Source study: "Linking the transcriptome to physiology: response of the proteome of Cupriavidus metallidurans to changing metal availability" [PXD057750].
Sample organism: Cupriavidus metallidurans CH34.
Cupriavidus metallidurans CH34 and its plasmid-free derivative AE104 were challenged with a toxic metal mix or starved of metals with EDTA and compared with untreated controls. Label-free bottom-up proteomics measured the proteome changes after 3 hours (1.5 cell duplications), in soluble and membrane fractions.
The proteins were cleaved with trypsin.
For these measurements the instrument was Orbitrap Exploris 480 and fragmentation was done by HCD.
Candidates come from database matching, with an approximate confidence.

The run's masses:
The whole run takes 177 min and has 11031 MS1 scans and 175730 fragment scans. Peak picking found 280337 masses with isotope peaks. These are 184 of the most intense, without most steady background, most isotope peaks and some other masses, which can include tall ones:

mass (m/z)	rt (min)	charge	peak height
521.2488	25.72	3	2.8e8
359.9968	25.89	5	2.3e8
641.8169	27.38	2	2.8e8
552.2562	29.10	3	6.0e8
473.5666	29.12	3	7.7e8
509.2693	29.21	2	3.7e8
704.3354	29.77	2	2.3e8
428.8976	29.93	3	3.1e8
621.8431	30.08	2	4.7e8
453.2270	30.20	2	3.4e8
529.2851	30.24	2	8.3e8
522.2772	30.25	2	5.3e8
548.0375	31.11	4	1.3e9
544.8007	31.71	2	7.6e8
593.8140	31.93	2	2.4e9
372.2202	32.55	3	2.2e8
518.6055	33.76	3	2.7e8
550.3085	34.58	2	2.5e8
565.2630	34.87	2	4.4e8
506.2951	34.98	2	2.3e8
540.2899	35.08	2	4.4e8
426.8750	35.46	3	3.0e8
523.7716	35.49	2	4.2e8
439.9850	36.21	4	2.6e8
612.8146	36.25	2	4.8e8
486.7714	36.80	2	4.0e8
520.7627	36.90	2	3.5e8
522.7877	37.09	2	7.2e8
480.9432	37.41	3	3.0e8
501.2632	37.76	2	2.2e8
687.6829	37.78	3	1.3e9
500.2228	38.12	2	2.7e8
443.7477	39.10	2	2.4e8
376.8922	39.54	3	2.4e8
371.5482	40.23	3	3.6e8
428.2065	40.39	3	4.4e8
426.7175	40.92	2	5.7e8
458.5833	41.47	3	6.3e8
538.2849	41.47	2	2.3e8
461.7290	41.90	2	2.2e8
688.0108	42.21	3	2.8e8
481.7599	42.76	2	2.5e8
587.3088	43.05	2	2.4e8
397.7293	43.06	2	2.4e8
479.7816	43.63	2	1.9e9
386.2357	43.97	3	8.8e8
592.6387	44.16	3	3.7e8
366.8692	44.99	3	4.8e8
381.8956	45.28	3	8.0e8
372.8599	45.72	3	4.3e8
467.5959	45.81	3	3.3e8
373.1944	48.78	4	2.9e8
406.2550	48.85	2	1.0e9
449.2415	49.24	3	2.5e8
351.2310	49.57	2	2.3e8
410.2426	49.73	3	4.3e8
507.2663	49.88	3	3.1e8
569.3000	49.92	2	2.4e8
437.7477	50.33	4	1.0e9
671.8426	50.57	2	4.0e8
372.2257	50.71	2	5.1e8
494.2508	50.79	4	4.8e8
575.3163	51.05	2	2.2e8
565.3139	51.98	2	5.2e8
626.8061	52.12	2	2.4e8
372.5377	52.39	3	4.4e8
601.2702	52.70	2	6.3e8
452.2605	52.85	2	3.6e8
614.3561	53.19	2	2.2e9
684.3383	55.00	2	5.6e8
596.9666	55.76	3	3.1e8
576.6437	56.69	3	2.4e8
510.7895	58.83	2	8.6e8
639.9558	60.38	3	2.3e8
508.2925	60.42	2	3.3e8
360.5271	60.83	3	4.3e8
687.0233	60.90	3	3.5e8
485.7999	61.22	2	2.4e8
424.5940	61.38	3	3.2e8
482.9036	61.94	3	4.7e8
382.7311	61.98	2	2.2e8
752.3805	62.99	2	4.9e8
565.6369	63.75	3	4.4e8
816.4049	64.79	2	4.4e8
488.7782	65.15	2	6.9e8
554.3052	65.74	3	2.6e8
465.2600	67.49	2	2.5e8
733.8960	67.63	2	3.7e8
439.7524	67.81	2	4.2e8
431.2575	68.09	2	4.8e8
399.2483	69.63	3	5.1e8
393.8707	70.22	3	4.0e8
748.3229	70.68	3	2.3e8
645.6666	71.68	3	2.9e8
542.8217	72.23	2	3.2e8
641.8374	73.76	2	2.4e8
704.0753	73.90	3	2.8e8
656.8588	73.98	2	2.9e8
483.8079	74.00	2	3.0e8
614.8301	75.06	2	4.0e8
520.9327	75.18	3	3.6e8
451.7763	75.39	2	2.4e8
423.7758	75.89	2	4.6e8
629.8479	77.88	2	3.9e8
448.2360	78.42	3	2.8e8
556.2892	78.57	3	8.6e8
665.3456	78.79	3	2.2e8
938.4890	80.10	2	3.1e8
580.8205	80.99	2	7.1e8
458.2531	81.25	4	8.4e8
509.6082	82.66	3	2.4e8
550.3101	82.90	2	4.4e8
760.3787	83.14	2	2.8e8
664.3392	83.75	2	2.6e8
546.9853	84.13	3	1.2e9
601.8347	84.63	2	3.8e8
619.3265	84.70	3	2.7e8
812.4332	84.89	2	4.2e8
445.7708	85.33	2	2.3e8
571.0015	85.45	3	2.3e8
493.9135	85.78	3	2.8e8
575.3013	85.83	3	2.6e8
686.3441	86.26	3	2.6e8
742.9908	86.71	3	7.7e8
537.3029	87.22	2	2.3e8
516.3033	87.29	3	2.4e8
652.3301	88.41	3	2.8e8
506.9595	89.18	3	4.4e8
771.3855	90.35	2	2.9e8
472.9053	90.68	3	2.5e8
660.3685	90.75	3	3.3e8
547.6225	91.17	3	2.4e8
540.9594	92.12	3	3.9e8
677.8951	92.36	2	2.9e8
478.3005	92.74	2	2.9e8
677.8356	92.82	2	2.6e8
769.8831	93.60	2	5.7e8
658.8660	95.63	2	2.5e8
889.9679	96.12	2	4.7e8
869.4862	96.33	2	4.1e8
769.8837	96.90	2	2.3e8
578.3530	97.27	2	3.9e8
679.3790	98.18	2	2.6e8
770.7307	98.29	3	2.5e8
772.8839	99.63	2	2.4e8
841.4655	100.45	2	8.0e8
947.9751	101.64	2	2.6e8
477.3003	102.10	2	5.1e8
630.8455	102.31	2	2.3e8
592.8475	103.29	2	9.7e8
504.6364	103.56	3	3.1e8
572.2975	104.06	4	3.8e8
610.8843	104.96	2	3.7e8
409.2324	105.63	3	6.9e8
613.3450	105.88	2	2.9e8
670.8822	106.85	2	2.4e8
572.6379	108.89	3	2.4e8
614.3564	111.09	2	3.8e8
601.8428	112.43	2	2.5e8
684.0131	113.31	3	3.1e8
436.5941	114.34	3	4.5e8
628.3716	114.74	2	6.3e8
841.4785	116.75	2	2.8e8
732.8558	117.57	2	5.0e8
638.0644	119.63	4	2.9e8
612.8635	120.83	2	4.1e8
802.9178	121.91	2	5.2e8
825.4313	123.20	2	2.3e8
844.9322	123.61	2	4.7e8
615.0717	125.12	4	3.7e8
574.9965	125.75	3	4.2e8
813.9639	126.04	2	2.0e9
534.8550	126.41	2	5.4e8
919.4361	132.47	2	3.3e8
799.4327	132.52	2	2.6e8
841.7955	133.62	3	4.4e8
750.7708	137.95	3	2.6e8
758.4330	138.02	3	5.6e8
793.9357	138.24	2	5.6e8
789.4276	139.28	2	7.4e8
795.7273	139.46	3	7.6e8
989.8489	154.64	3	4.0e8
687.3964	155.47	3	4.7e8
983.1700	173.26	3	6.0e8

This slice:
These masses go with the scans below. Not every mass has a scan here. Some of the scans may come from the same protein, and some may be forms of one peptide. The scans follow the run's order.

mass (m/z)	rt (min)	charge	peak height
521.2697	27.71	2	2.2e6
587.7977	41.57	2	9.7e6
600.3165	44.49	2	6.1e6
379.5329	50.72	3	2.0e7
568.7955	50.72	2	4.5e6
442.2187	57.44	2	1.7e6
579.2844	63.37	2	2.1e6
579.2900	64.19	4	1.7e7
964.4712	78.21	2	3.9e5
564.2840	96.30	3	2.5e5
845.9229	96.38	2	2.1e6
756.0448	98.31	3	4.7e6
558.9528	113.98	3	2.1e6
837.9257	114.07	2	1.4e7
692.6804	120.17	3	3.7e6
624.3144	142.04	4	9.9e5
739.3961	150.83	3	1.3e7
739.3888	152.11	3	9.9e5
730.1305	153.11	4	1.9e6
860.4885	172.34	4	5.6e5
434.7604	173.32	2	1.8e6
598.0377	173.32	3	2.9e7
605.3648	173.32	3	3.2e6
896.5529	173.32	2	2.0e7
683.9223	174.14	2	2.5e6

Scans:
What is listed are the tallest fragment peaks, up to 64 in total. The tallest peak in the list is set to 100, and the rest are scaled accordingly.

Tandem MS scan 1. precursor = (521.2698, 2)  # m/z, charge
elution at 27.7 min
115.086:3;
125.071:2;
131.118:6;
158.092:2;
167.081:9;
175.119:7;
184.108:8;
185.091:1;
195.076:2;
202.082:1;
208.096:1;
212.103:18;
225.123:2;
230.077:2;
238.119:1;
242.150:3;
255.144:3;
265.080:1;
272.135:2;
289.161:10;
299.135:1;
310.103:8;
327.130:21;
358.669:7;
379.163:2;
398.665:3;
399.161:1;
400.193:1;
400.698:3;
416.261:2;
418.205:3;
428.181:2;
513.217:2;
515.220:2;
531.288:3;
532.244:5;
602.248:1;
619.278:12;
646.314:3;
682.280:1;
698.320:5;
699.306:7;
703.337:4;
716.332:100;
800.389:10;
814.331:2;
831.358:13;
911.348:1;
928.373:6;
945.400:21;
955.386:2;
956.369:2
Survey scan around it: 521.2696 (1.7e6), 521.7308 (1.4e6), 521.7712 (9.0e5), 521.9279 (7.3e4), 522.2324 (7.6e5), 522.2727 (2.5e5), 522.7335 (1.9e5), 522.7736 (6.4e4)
Suggested sequence: LQPGN[Deamidated]DQIR
Reliability: 90%
Explained peaks: {"158.092": "y1-NH3", "175.119": "y1", "225.123": "b2-NH3", "242.150": "b2", "400.698": "y7++", "416.261": "y3", "531.288": "y4", "646.314": "y5", "703.337": "y6", "800.389": "y7"}

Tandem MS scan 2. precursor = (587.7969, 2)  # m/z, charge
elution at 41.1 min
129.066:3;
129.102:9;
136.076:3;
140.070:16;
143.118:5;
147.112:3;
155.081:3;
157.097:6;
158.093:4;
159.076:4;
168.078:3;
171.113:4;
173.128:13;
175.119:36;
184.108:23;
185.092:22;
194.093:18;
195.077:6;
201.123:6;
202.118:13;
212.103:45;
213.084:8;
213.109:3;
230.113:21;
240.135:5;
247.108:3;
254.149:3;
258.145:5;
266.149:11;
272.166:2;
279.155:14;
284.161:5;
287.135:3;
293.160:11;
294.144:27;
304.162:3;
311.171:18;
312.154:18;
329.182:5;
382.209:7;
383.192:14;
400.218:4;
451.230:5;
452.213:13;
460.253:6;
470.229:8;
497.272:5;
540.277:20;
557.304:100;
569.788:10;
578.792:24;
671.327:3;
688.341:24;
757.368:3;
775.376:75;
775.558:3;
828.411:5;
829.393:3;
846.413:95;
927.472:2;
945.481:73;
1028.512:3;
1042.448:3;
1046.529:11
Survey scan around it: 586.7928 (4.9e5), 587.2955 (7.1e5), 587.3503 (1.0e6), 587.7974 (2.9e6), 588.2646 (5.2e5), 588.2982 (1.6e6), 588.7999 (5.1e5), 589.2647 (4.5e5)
Suggested sequence: QTVASMPGVER
Reliability: 99%
Explained peaks: {"129.102": "int GV-CO", "143.118": "int VA-CO", "155.081": "int PG", "157.097": "int GV", "158.093": "y1-NH3", "159.076": "int AS", "171.113": "int VA", "173.128": "int TV-CO", "175.119": "y1", "201.123": "int TV", "202.118": "a2", "212.103": "b2-H2O", "213.084": "b2-NH3", "213.109": "b2-H2O M+1", "230.113": "b2", "240.135": "int VAS-H2O", "254.149": "int PGV", "258.145": "int VAS", "279.155": "y5++", "287.135": "y2-NH3", "304.162": "y2", "311.171": "b3-H2O", "312.154": "b3-NH3", "329.182": "b3", "382.209": "b4-H2O", "383.192": "b4-NH3", "400.218": "b4", "460.253": "y4", "470.229": "b5-NH3", "540.277": "y5-NH3", "557.304": "y5", "578.792": "parent-H2O++", "688.341": "y6", "757.368": "y7-H2O", "775.376": "y7", "829.393": "y8-NH3", "846.413": "y8", "927.472": "y9-H2O", "945.481": "y9", "1028.512": "y10-H2O", "1046.529": "y10"}

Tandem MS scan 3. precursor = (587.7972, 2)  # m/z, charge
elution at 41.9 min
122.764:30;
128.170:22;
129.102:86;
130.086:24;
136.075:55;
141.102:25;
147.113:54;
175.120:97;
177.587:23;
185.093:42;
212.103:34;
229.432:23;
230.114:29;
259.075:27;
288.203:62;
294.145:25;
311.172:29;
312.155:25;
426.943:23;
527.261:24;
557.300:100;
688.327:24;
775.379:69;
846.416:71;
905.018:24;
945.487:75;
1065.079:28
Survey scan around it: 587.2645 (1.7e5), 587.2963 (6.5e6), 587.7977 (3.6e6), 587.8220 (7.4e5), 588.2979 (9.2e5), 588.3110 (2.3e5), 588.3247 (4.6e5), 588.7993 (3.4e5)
Same precursor as scan 2. Shared peaks include scan 2's b2, y1, y7, y8 and y9.
Suggested sequence: QTVASMPGVER
Reliability: 99%
Explained peaks: {"175.120": "y1", "212.103": "b2-H2O", "230.114": "b2", "311.172": "b3-H2O", "312.155": "b3-NH3", "775.379": "y7", "846.416": "y8", "945.487": "y9"}

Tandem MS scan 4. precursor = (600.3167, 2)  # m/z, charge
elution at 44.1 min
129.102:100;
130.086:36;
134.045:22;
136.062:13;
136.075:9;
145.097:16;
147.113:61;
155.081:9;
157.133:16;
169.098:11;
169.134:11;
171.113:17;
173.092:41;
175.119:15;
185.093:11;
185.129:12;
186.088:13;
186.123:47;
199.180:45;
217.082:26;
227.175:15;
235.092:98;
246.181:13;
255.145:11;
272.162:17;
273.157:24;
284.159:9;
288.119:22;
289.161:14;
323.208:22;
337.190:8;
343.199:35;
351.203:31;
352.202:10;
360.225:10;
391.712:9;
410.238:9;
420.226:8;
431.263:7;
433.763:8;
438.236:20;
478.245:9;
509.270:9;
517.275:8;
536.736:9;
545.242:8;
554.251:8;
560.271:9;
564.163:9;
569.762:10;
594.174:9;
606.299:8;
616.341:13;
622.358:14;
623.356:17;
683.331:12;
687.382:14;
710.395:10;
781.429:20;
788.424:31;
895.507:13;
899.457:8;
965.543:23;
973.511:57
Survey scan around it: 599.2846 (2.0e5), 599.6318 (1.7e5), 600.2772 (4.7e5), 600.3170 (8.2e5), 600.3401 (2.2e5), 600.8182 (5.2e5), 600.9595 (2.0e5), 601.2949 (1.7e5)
Suggested sequence: GKSPGPVSALATD
Reliability: 99%
Explained peaks: {"134.045": "y1", "169.098": "b2-NH3", "186.123": "b2", "217.082": "y2-H2O", "235.092": "y2", "255.145": "b3-H2O", "272.162": "int SAL", "273.157": "b3", "284.159": "int PVS", "288.119": "y3-H2O", "343.199": "int SALA", "351.203": "int PGPV", "352.202": "b4-H2O", "438.236": "int PGPVS", "509.270": "int PGPVSA", "623.356": "b7", "710.395": "b8", "781.429": "b9", "965.543": "b11"}

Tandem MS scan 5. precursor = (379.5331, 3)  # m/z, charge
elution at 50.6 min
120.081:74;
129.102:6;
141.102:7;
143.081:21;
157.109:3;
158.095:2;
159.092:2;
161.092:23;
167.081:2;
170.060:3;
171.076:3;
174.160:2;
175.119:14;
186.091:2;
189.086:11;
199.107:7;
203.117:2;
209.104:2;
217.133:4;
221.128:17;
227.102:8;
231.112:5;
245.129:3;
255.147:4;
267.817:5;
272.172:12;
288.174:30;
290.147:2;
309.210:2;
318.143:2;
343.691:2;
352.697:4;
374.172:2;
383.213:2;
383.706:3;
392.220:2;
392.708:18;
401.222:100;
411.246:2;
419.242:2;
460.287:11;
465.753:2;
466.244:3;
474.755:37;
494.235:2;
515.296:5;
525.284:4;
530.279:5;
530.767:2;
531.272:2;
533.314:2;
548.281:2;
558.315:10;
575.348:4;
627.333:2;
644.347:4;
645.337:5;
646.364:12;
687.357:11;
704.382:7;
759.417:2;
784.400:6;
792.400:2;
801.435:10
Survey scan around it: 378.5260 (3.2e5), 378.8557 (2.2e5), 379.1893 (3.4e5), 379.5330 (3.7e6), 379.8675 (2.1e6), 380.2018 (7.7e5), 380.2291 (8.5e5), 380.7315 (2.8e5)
Suggested sequence: STFPEFRPR
Reliability: 99%
Explained peaks: {"120.081": "immonium F", "157.109": "y1-H2O", "161.092": "a2", "171.076": "b2-H2O", "175.119": "y1", "189.086": "b2", "199.107": "int PE-CO", "217.133": "int FP-CO", "227.102": "int PE", "245.129": "int FP", "255.147": "y2-NH3", "267.817": "y6+++", "272.172": "y2", "288.174": "y4++", "318.143": "b3-H2O", "343.691": "y5-H2O++", "352.697": "y5++", "374.172": "int FPE", "392.220": "y6-H2O++", "392.708": "y6-NH3++", "401.222": "y6++", "411.246": "y3-NH3", "465.753": "y7-H2O++", "466.244": "y7-NH3++", "474.755": "y7++", "525.284": "y8++", "558.315": "y4-NH3", "575.348": "y4", "687.357": "y5-NH3", "704.382": "y5", "801.435": "y6"}

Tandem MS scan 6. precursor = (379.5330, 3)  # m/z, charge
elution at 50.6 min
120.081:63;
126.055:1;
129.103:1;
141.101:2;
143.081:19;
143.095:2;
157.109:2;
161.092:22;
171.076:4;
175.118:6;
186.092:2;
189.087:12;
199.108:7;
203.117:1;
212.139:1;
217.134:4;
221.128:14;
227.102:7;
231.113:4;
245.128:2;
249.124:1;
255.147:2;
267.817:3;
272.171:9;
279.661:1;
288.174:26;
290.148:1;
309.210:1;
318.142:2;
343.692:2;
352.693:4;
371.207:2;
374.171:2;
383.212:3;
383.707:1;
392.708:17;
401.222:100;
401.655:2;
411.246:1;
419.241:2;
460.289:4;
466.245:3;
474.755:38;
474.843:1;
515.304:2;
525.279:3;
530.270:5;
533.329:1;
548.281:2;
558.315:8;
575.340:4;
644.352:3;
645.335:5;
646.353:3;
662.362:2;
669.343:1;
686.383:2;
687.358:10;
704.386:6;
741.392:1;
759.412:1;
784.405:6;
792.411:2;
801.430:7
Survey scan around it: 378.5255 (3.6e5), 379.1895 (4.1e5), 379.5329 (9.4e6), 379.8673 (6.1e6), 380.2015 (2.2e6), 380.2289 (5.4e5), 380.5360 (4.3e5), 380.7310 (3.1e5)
The same precursor as scan 5 and at about the same time. The peaks in common include scan 5's y4++, y5, y5++, y6, y6++, y6+++, y7++ and y8++.
Suggested sequence: STFPEFRPR
Reliability: 99%
Explained peaks: {"120.081": "immonium F", "157.109": "y1-H2O", "161.092": "a2", "171.076": "b2-H2O", "175.118": "y1", "189.087": "b2", "199.108": "int PE-CO", "217.134": "int FP-CO", "221.128": "int TF-CO", "227.102": "int PE", "231.113": "int TF-H2O", "245.128": "int FP", "249.124": "int TF", "255.147": "y2-NH3", "267.817": "y6+++", "272.171": "y2", "279.661": "y4-NH3++", "288.174": "y4++", "318.142": "b3-H2O", "343.692": "y5-H2O++", "352.693": "y5++", "374.171": "int FPE", "392.708": "y6-NH3++", "401.222": "y6++", "411.246": "y3-NH3", "466.245": "y7-NH3++", "474.755": "y7++", "525.279": "y8++", "530.270": "int PEFR", "558.315": "y4-NH3", "575.340": "y4", "687.358": "y5-NH3", "704.386": "y5", "784.405": "y6-NH3", "801.430": "y6"}

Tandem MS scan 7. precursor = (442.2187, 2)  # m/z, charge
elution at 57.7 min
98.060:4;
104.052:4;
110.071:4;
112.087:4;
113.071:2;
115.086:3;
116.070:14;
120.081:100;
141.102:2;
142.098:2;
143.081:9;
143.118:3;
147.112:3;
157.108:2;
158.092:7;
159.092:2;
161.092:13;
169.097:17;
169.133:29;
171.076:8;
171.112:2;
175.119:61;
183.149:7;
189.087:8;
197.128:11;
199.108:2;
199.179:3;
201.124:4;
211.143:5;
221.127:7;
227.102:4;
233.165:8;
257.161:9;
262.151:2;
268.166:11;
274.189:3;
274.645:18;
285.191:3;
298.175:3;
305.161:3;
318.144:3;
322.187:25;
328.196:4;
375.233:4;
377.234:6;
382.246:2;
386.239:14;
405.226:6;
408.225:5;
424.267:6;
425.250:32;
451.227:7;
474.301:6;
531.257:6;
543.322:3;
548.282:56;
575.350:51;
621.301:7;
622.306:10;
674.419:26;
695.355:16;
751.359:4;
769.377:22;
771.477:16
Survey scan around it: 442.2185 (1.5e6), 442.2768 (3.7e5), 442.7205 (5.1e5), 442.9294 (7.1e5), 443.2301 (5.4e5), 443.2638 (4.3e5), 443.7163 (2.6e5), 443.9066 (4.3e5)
Against scan 6, the neutral mass is about 253.15 Da lighter. Shared peaks include scan 6's b2 and y1. Moved by the same mass, divided by the ion's charge: scan 6's y4 to 322.187 (y2 here), y5 to 451.227 (y3 here), y6 to 548.282 (y4 here), y6++ to 274.645 (y4++ here).
Suggested sequence: STFPEFR
Reliability: 99%
Explained peaks: {"112.087": "immonium R-NH3", "120.081": "immonium F", "157.108": "y1-H2O", "158.092": "y1-NH3", "161.092": "a2", "171.076": "b2-H2O", "175.119": "y1", "189.087": "b2", "199.108": "int PE-CO", "227.102": "int PE", "274.645": "y4++", "305.161": "y2-NH3", "318.144": "b3-H2O", "322.187": "y2", "451.227": "y3", "531.257": "y4-NH3", "548.282": "y4", "695.355": "y5"}

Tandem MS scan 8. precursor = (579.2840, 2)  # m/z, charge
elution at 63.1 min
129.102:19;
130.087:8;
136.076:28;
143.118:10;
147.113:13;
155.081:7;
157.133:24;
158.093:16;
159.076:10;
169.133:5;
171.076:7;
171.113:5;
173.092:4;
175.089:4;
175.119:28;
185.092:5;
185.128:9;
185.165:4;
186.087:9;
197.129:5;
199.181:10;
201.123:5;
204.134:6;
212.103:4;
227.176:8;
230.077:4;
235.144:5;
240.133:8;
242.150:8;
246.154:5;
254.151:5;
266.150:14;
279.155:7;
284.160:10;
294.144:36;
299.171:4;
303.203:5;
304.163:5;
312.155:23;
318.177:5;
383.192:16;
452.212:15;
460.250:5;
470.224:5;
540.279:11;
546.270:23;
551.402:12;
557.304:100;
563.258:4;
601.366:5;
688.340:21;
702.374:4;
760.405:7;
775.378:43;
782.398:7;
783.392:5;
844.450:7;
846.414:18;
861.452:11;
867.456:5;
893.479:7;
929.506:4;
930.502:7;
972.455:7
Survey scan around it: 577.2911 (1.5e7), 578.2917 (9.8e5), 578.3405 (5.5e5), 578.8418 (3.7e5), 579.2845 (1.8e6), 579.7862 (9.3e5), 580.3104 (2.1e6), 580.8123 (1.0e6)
Compared with scan 2, the neutral mass is about 17.03 Da lighter. The peaks in common include that scan's y1, y2, y4, y5, y5++, y6, y7 and y8. Shifted by that mass: scan 2's b3 to 312.155, b4 to 383.192.
Suggested sequence: [Gln->pyro-Glu]-QTVASMPGVER
Reliability: 99%
Explained peaks: {"143.118": "int VA-CO", "155.081": "int PG", "158.093": "y1-NH3", "159.076": "int AS", "171.113": "int VA", "175.119": "y1", "185.092": "a2", "201.123": "int TV", "254.151": "int PGV", "279.155": "y5++", "284.160": "a3", "294.144": "b3-H2O", "304.163": "y2", "312.155": "b3", "383.192": "b4", "452.212": "b5-H2O", "460.250": "y4", "470.224": "b5", "540.279": "y5-NH3", "557.304": "y5", "688.340": "y6", "775.378": "y7", "846.414": "y8"}

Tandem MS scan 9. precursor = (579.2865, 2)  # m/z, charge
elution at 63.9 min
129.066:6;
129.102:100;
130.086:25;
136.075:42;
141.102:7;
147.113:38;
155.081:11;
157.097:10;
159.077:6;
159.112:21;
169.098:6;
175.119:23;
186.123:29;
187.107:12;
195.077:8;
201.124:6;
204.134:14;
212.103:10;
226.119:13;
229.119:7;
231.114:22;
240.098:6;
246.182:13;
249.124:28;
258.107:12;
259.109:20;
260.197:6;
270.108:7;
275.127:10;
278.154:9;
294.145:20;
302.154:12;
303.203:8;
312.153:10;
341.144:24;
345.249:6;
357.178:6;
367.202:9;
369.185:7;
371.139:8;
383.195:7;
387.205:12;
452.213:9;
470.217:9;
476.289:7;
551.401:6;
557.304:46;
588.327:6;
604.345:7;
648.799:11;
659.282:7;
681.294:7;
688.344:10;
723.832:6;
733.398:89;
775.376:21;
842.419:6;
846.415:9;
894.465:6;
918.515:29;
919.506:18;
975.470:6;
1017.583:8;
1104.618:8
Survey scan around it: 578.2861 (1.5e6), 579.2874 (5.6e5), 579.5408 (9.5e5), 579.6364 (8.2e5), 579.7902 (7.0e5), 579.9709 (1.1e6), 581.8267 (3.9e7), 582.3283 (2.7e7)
The same precursor as scan 8. Recurring here: that scan's b3, b4, y1, y5, y6, y7 and y8.
Suggested sequence: [Gln->pyro-Glu]-QTVASMPGVER
Reliability: 99%
Explained peaks: {"175.119": "y1", "195.077": "b2-H2O", "294.145": "b3-H2O", "312.153": "b3", "383.195": "b4", "452.213": "b5-H2O", "557.304": "y5", "681.294": "b7-NH3", "688.344": "y6", "775.376": "y7", "846.415": "y8"}

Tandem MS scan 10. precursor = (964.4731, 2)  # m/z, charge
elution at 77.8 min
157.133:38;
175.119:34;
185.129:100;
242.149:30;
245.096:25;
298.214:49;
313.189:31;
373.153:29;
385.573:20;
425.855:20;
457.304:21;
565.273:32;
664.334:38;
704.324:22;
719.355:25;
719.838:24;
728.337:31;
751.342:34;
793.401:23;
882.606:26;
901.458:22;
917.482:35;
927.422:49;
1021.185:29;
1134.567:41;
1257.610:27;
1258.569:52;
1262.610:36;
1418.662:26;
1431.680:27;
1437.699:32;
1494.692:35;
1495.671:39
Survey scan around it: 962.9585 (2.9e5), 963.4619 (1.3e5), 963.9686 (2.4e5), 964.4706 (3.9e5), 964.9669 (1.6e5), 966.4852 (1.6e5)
Suggested sequence: unidentified

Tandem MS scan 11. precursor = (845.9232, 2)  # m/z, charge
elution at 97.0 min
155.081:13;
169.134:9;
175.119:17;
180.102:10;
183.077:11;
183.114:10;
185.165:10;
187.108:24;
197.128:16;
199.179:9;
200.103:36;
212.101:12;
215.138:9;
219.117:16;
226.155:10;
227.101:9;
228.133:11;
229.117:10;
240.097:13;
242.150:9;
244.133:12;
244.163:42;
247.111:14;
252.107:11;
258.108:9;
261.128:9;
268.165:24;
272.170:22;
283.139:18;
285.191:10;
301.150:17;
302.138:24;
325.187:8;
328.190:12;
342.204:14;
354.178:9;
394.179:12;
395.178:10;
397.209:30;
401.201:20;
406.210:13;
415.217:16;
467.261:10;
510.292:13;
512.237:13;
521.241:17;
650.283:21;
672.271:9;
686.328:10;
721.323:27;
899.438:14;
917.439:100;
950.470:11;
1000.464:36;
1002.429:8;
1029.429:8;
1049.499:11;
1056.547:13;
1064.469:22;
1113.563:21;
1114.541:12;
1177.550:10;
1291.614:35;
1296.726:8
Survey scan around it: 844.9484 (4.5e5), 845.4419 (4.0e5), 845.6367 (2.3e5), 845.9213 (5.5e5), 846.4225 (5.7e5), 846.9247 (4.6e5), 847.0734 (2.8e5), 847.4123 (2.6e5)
Suggested sequence: VSVDLLM[Oxidation]PVAEDC[Carbamidomethyl]VK
Reliability: 99%
Explained peaks: {"187.108": "b2", "268.165": "b3-H2O", "342.204": "int DLL", "397.209": "int PVAE", "401.201": "b4", "406.210": "y3", "415.217": "int SVDL", "512.237": "int PVAED", "521.241": "y4", "650.283": "y5", "721.323": "y6", "899.438": "y8-H2O", "917.439": "y8", "1064.469": "y9", "1113.563": "y10-CH4SO", "1177.550": "y10"}

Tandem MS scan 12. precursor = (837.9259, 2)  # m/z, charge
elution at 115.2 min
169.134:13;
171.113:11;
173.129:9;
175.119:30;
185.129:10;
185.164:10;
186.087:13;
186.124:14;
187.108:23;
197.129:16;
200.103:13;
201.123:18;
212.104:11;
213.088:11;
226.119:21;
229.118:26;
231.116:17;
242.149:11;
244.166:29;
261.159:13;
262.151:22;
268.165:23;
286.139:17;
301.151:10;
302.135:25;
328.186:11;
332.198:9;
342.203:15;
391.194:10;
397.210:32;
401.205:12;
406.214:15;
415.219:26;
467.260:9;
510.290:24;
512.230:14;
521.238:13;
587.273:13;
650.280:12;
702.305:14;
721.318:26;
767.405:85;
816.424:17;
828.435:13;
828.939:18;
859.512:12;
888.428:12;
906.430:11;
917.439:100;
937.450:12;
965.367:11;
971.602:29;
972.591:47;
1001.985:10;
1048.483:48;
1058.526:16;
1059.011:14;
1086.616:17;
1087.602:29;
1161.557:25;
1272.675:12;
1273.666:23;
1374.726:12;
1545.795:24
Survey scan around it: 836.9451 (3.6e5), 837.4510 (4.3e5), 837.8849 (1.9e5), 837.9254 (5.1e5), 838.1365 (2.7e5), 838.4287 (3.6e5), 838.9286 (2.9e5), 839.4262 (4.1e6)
Relative to scan 11, this peptide measures about 15.99 Da lighter. The peaks in common include that scan's b2, b4, y3, y4, y5, y6 and y8. Moved by the same mass: that scan's y9 to 1048.483, y10 to 1161.557.
Suggested sequence: VSVDLLMPVAEDC[Carbamidomethyl]VK
Reliability: 99%
Explained peaks: {"187.108": "b2", "268.165": "b3-H2O", "302.135": "int SVD", "328.186": "int VDL", "342.203": "int DLL", "397.210": "int PVAE", "401.205": "b4", "406.214": "y3", "415.219": "int SVDL", "521.238": "y4", "650.280": "y5", "721.318": "y6", "917.439": "y8", "1048.483": "y9", "1161.557": "y10"}

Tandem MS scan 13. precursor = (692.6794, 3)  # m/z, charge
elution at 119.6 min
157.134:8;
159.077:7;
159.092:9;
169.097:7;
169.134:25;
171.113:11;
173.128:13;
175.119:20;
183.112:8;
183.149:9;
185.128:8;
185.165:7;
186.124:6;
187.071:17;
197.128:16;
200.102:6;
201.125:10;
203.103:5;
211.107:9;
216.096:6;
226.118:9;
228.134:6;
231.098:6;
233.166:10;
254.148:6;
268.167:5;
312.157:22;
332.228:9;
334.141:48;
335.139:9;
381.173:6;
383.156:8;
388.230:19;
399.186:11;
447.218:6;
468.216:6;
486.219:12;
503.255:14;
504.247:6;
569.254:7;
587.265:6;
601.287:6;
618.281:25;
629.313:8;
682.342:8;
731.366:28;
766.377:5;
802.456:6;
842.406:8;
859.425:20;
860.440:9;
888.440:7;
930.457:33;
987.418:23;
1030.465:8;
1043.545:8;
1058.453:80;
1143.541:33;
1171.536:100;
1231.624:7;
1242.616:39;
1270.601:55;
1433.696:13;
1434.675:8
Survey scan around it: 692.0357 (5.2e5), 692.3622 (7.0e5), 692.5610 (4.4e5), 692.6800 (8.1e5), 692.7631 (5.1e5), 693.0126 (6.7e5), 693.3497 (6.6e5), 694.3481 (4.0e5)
Suggested sequence: ADFIPVDSSTLAQLDDAAAR
Reliability: 99%
Explained peaks: {"159.077": "a2", "175.119": "y1", "187.071": "b2", "312.157": "int PVD", "334.141": "b3", "388.230": "y4", "399.186": "int PVDS", "447.218": "b4", "486.219": "int PVDSS", "503.255": "y5", "587.265": "int PVDSST", "618.281": "y6", "731.366": "y7", "842.406": "y8-NH3", "859.425": "y8", "930.457": "y9", "1043.545": "y10", "1231.624": "y12", "1433.696": "y14"}

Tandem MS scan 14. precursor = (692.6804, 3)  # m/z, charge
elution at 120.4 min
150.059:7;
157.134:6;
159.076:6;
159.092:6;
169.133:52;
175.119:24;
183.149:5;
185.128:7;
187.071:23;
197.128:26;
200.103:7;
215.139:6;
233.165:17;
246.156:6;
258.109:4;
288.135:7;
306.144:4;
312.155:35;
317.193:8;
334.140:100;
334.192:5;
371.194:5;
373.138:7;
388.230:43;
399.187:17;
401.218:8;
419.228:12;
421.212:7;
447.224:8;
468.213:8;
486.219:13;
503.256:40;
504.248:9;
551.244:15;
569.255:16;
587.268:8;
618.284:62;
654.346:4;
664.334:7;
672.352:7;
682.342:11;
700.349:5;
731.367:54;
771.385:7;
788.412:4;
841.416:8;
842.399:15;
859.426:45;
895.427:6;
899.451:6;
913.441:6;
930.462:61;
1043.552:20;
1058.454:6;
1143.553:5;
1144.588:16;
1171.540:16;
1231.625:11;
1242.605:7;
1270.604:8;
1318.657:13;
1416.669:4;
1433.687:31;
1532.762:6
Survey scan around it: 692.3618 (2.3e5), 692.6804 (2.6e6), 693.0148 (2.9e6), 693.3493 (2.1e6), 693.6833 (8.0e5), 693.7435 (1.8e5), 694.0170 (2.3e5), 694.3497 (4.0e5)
The same precursor as scan 13. Shared peaks include that scan's y5, y6, y7, y8, y9, y10, y12 and y14.
Suggested sequence: ADFIPVDSSTLAQLDDAAAR
Reliability: 99%
Explained peaks: {"157.134": "int LA-CO", "159.076": "a2", "169.133": "int PV-CO", "175.119": "y1", "185.128": "int LA", "187.071": "b2", "197.128": "int PV", "200.103": "int AQ", "215.139": "int TL", "246.156": "y2", "258.109": "int DAA", "306.144": "a3", "312.155": "int PVD", "317.193": "y3", "334.140": "b3", "373.138": "int DDAA", "388.230": "y4", "399.187": "int PVDS", "419.228": "a4", "421.212": "y8-H2O++", "447.224": "b4", "486.219": "int PVDSS", "503.256": "y5", "587.268": "int PVDSST", "618.284": "y6", "731.367": "y7", "841.416": "y8-H2O", "842.399": "y8-NH3", "859.426": "y8", "913.441": "y9-NH3", "930.462": "y9", "1043.552": "y10", "1144.588": "y11", "1231.625": "y12", "1318.657": "y13", "1416.669": "y14-NH3", "1433.687": "y14", "1532.762": "y15"}

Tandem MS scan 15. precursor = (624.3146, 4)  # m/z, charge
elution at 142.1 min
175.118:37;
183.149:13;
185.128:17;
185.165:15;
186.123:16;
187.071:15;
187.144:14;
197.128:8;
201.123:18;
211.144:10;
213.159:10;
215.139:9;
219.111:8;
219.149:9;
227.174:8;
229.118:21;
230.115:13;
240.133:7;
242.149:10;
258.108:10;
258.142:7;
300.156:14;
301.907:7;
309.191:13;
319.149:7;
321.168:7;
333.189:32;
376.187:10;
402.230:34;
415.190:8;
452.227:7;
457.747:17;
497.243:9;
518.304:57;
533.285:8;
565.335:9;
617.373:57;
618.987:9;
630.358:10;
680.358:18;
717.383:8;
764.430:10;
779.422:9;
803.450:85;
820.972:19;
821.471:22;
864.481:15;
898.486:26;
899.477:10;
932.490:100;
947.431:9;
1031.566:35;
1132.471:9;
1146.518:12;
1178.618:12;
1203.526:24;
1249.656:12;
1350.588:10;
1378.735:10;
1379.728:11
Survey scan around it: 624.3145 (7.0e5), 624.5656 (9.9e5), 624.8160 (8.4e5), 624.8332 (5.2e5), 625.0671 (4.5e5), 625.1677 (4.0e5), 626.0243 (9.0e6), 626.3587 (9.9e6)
Suggested sequence: LGSSTTFGHEVEAFVEWVK[Carbamidomethyl]ASR
Reliability: 90%
Explained peaks: {"175.118": "y1", "201.123": "int EV-CO", "219.111": "int AF", "229.118": "int EV", "240.133": "b3-H2O", "258.142": "b3", "300.156": "int VEA", "309.191": "y5++", "333.189": "y3", "376.187": "int FVE", "402.230": "y6++", "457.747": "y7-H2O++", "518.304": "y4", "617.373": "y5", "803.450": "y6", "932.490": "y7", "1031.566": "y8", "1178.618": "y9", "1249.656": "y10", "1378.735": "y11", "1379.728": "y11 M+1"}

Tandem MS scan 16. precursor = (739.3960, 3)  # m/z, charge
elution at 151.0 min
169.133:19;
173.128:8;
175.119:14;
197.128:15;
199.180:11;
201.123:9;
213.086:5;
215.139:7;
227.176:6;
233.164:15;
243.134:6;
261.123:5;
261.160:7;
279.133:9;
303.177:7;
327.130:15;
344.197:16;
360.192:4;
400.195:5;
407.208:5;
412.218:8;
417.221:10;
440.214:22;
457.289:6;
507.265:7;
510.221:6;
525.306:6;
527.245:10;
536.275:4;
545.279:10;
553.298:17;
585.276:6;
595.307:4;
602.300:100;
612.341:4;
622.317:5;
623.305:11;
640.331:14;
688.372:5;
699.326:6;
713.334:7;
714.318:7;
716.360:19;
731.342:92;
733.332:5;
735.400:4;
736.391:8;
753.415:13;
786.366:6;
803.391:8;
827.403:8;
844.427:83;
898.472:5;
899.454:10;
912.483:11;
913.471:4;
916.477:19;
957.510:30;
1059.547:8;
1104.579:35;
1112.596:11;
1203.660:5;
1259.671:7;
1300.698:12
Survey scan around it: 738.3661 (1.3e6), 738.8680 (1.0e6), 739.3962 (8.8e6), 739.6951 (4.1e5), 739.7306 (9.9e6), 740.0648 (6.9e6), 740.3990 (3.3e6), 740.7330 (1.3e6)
Suggested sequence: LSPDNLIYPVFILEGQNQR
Reliability: 99%
Explained peaks: {"169.133": "int PV-CO", "173.128": "a2", "175.119": "y1", "197.128": "int PV", "199.180": "int LI-CO", "201.123": "b2", "213.086": "int PD", "215.139": "int LE-CO", "227.176": "int LI", "233.164": "int FI-CO", "243.134": "int LE", "261.123": "int YP", "261.160": "int FI", "303.177": "y2", "327.130": "int PDN", "344.197": "int PVF", "360.192": "int YPV", "400.195": "y3-NH3", "417.221": "y3", "440.214": "int PDNL", "510.221": "b5-NH3", "527.245": "b5", "545.279": "y4", "553.298": "int PDNLI", "585.276": "y5-NH3", "602.300": "y5", "622.317": "b6-H2O", "623.305": "b6-NH3", "640.331": "b6", "713.334": "y6-H2O", "714.318": "y6-NH3", "716.360": "int PDNLIY", "731.342": "y6", "735.400": "b7-H2O", "736.391": "b7-NH3", "753.415": "b7", "827.403": "y7-NH3", "844.427": "y7", "898.472": "b8-H2O", "899.454": "b8-NH3", "916.477": "b8", "957.510": "y8", "1104.579": "y9", "1112.596": "b10", "1259.671": "b11", "1300.698": "y11"}

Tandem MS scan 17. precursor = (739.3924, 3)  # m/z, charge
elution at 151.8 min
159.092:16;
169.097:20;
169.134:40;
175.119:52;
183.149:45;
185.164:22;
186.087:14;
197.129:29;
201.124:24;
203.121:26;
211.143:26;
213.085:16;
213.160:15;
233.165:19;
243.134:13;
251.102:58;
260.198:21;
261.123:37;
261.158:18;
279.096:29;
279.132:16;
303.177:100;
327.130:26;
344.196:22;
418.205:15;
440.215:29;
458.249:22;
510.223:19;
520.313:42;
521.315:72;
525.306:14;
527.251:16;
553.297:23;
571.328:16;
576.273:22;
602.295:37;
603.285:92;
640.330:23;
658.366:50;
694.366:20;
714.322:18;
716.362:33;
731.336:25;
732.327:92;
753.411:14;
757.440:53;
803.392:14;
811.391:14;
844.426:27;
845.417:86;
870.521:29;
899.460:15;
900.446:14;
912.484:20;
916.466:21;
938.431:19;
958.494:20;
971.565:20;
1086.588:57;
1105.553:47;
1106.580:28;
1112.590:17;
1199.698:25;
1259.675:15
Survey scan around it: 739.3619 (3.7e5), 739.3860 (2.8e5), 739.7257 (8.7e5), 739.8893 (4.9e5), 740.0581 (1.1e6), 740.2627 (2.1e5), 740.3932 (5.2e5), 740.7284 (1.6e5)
Same precursor as scan 16. Shared peaks include scan 16's b8, b10, b11, y1, y2, y5, y6 and y7.
Suggested sequence: LSPDNLIYPVFILEGQNQR
Reliability: 99%
Explained peaks: {"175.119": "y1", "201.124": "b2", "303.177": "y2", "327.130": "int PDN", "344.196": "int PVF", "440.215": "int PDNL", "510.223": "b5-NH3", "527.251": "b5", "553.297": "int PDNLI", "602.295": "y5", "640.330": "b6", "714.322": "y6-NH3", "716.362": "int PDNLIY", "731.336": "y6", "753.411": "b7", "844.426": "y7", "899.460": "b8-NH3", "916.466": "b8", "1086.588": "y9-H2O", "1112.590": "b10", "1259.675": "b11"}

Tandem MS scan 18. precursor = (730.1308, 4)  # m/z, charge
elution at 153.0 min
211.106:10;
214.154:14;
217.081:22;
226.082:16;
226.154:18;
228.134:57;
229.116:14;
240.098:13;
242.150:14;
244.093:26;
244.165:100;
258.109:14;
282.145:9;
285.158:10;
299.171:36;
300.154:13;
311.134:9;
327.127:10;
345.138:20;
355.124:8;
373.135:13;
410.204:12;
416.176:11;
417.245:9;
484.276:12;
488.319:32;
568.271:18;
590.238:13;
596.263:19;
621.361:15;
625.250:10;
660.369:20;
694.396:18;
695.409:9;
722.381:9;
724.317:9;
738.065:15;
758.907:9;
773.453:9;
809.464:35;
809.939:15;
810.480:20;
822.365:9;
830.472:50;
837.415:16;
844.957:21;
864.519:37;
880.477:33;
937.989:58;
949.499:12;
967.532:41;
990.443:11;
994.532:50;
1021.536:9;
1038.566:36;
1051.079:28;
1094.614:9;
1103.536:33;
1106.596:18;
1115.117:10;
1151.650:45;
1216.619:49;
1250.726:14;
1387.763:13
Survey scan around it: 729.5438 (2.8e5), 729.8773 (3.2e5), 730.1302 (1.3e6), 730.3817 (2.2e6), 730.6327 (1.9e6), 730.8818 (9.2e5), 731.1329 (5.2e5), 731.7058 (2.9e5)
Suggested sequence: SSSEQAVQLLDAATEHVLAHGLGDLSLR
Reliability: 99%
Explained peaks: {"214.154": "int QL-CO", "217.081": "int SE", "228.134": "int VQ", "240.098": "int EQ-H2O", "242.150": "int QL", "244.093": "b3-H2O", "258.109": "int EQ", "299.171": "int QAV", "300.154": "int LDA", "327.127": "int SEQ-H2O", "345.138": "int SEQ", "373.135": "b4-H2O", "416.176": "int SEQA", "484.276": "y9++", "488.319": "y4", "590.238": "b6", "660.369": "y6", "694.396": "y13++", "758.907": "y14++", "773.453": "y7", "830.472": "y8", "844.957": "y16++", "880.477": "y17++", "937.989": "y18++", "967.532": "y9", "994.532": "y19++", "1021.536": "y10-NH3", "1038.566": "y10", "1051.079": "y20++", "1106.596": "y21-NH3++", "1115.117": "y21++", "1151.650": "y11", "1250.726": "y12", "1387.763": "y13"}

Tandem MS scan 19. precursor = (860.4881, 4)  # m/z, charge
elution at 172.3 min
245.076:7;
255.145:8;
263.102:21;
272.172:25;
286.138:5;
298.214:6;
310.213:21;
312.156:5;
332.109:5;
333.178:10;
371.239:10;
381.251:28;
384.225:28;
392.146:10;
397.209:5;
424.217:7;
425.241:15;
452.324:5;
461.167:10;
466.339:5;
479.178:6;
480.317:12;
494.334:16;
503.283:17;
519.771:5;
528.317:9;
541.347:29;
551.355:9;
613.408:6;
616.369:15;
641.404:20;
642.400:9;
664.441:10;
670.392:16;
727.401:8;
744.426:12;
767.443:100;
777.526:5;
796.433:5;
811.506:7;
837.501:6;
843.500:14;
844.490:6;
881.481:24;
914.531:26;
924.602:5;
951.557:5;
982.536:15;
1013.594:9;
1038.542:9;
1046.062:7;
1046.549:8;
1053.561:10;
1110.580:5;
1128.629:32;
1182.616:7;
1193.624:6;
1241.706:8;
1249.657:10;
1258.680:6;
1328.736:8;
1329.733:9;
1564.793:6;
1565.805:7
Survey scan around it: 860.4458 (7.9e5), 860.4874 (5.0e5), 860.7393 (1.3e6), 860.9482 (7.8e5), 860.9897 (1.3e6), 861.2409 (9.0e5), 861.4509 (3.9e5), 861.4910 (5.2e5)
Suggested sequence: LGIPVIALFPVIDPSLKTPDGIEATNPEGLVPR
Reliability: 99%
Explained peaks: {"255.145": "y2-NH3", "272.172": "y2", "286.138": "int DGI", "298.214": "int IAL", "310.213": "int IPV", "371.239": "y3", "381.251": "b4", "384.225": "y7++", "397.209": "int PEGL", "425.241": "int PVID", "452.324": "a5", "480.317": "b5", "494.334": "int PVIAL", "541.347": "y5", "641.404": "int PVIALF", "664.441": "b7", "670.392": "y6", "767.443": "y7", "777.526": "b8", "881.481": "y8", "924.602": "b9", "982.536": "y9", "1046.062": "y20++", "1053.561": "y10", "1182.616": "y11", "1249.657": "y24-NH3++", "1564.793": "y15", "1565.805": "y15 M+1"}

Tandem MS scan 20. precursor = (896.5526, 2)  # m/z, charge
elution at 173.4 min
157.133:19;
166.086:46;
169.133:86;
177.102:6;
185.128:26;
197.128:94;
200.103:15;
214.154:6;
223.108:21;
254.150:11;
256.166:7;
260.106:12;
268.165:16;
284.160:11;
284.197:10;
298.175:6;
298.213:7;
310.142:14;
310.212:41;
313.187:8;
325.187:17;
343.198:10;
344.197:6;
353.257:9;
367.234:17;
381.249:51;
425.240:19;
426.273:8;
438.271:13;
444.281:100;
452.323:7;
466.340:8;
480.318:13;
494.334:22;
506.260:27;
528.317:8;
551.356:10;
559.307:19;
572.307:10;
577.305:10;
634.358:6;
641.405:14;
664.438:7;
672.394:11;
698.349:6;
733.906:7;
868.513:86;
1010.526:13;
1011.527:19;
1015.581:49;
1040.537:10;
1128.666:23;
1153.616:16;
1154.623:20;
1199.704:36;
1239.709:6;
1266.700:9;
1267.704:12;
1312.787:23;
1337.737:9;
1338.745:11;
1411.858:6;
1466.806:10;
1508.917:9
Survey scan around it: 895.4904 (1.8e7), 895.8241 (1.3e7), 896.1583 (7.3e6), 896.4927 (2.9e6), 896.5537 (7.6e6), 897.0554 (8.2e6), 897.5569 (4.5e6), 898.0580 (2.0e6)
Against scan 19, the neutral mass is about 1646.83 Da lighter. Recurring here: that scan's b4, b5 and b7.
Suggested sequence: LGIPVIALFPVIDPSLK
Reliability: 99%
Explained peaks: {"268.165": "int GIP", "284.197": "b3", "298.175": "int PSL", "298.213": "int IAL", "310.212": "int IPV", "344.197": "int FPV", "353.257": "a4", "367.234": "int GIPV", "381.249": "b4", "425.240": "int PVID", "426.273": "y4-H2O", "444.281": "y4", "452.323": "a5", "480.318": "b5", "494.334": "int PVIAL", "559.307": "y5", "641.405": "int PVIALF", "664.438": "b7", "672.394": "y6", "868.513": "y8", "1015.581": "y9", "1128.666": "y10", "1199.704": "y11", "1312.787": "y12", "1411.858": "y13", "1508.917": "y14"}

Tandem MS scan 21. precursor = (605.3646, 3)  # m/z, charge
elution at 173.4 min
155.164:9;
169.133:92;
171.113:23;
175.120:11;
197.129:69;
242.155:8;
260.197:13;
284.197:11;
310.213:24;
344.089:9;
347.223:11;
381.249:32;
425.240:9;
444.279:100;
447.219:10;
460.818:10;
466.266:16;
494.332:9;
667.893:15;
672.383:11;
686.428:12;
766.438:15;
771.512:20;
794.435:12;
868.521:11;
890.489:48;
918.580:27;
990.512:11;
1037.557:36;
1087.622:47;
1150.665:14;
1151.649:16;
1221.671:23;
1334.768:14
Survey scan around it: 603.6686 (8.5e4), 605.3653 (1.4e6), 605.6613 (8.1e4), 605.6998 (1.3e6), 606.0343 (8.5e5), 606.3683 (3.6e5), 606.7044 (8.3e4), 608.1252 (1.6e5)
Compared with scan 20, the neutral mass is about 21.98 Da heavier. Shared peaks include scan 20's b3, b4 and y4. Moved by the same mass: that scan's y8 to 890.489, y9 to 1037.557, y10 to 1150.665, y11 to 1221.671, y12 to 1334.768.
Suggested sequence: LGIPVIALFPVIDPSLK + a sodium ion in place of a proton (+21.982 Da) (site open)
Reliability: 90%
Explained peaks: {"169.133": "int PV-CO", "171.113": "b2", "197.129": "int PV", "260.197": "y2", "284.197": "b3", "310.213": "int IPV", "347.223": "y3", "381.249": "b4", "444.279": "y4", "447.219": "int PVID[Cation:Na]", "494.332": "int PVIAL", "667.893": "y12++", "890.489": "y8", "1037.557": "y9", "1150.665": "y10", "1221.671": "y11", "1334.768": "y12"}

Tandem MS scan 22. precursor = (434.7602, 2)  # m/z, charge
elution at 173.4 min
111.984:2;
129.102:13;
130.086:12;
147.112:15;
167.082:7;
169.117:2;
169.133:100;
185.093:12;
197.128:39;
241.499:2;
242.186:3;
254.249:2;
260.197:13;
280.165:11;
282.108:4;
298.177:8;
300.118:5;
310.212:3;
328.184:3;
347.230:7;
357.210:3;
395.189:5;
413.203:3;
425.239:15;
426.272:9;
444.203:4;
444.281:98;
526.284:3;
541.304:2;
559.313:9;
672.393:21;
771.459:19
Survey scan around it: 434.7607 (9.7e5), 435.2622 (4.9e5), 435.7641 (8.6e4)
Compared with scan 20, this peptide measures about 923.58 Da lighter. The two peak together, so the shorter may have broken off the longer in the ion source. Shared peaks include scan 20's y4, y5 and y6.
Suggested sequence: PVIDPSLK
Reliability: 99%
Explained peaks: {"129.102": "y1-H2O", "130.086": "y1-NH3", "147.112": "y1", "167.082": "int PS-H2O", "169.133": "a2", "185.093": "int PS", "197.128": "b2", "242.186": "y2-H2O", "260.197": "y2", "280.165": "int PSL-H2O", "282.108": "int DPS-H2O", "298.177": "int PSL", "300.118": "int DPS", "310.212": "b3", "328.184": "y6-NH3++", "347.230": "y3", "413.203": "int IDPS", "425.239": "b4", "426.272": "y4-H2O", "444.281": "y4", "541.304": "y5-H2O", "559.313": "y5", "672.393": "y6", "771.459": "y7"}

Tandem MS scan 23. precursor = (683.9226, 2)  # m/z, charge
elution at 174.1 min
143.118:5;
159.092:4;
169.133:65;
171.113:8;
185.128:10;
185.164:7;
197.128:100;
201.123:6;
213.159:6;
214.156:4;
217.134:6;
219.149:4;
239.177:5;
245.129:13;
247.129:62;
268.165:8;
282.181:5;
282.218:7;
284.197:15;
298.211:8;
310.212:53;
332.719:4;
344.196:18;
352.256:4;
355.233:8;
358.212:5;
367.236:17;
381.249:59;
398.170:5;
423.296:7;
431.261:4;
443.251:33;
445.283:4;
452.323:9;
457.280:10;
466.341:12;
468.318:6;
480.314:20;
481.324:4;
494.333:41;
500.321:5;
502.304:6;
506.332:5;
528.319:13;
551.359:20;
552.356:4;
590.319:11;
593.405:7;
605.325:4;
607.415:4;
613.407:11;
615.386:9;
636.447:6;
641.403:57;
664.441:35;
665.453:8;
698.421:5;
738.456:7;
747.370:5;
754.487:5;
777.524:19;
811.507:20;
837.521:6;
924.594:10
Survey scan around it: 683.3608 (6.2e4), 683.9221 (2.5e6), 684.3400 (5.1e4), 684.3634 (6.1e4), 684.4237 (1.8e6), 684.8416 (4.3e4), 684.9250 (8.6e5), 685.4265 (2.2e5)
Compared with scan 20, the neutral mass is about 425.26 Da lighter. Recurring here: that scan's b3, b4, b5 and b7. Shifted by that mass: scan 20's y6 to 247.129 (y2 here), y8 to 443.251 (y4 here), y9 to 590.319 (y5 here).
Suggested sequence: LGIPVIALFPVID
Reliability: 99%
Explained peaks: {"143.118": "a2", "171.113": "b2", "247.129": "y2", "268.165": "int GIP", "284.197": "b3", "298.211": "int IAL", "310.212": "int IPV", "344.196": "int FPV", "358.212": "int LFP", "367.236": "int GIPV", "381.249": "b4", "423.296": "int IPVI", "443.251": "y4", "445.283": "int IALF", "452.323": "a5", "457.280": "int LFPV", "480.314": "b5", "494.333": "int PVIAL", "590.319": "y5", "593.405": "b6", "636.447": "a7", "641.403": "int PVIALF", "664.441": "b7", "777.524": "b8", "924.594": "b9"}

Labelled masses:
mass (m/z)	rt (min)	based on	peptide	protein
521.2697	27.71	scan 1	LQPGN[Deamidated]DQIR	ybiC
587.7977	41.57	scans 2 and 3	QTVASMPGVER	hemB
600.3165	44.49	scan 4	GKSPGPVSALATD	ybiC
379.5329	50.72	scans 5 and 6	STFPEFRPR	hemB
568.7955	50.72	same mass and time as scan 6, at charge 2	STFPEFRPR	hemB
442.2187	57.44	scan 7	STFPEFR	hemB
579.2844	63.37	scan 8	[Gln->pyro-Glu]-QTVASMPGVER	hemB
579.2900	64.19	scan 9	[Gln->pyro-Glu]-QTVASMPGVER	hemB
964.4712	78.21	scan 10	unlabelled	-
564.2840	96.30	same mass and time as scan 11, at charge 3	VSVDLLM[Oxidation]PVAEDC[Carbamidomethyl]VK	hemB
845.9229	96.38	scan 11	VSVDLLM[Oxidation]PVAEDC[Carbamidomethyl]VK	hemB
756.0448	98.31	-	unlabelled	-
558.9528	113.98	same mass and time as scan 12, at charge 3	VSVDLLMPVAEDC[Carbamidomethyl]VK	hemB
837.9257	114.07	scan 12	VSVDLLMPVAEDC[Carbamidomethyl]VK	hemB
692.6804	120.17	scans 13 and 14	ADFIPVDSSTLAQLDDAAAR	ybiC
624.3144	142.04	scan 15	LGSSTTFGHEVEAFVEWVK[Carbamidomethyl]ASR	ybiC
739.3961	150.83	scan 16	LSPDNLIYPVFILEGQNQR	hemB
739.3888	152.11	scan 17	LSPDNLIYPVFILEGQNQR	hemB
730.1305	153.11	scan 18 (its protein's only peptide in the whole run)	SSSEQAVQLLDAATEHVLAHGLGDLSLR	Transcriptional regulator, TetR family (Q1LD57) (rests on one peptide)
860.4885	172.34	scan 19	LGIPVIALFPVIDPSLKTPDGIEATNPEGLVPR	hemB
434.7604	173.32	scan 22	PVIDPSLK	hemB
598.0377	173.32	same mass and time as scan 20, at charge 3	LGIPVIALFPVIDPSLK	hemB
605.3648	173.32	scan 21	LGIPVIALFPVIDPSLK, carrying a sodium ion in place of a proton (+21.982 Da) at an undetermined site	hemB
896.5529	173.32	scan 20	LGIPVIALFPVIDPSLK	hemB
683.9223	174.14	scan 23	LGIPVIALFPVID	hemB

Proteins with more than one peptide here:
- Scans 1, 4, 13, 14 and 15: 4 peptides of Hydroxyacid dehydrogenase (ybiC, Q1LMV9). These scans cover residues 283-313, 327-346 and 352-364 of its 364 residues.
- Scans 2, 3, 5, 6, 7, 8, 9, 11, 12, 16, 17, 19, 20, 21, 22 and 23: 9 peptides of Delta-aminolevulinic acid dehydratase (hemB, Q1LI68). These scans cover residues 2-10 and 27-104 of its 330 residues.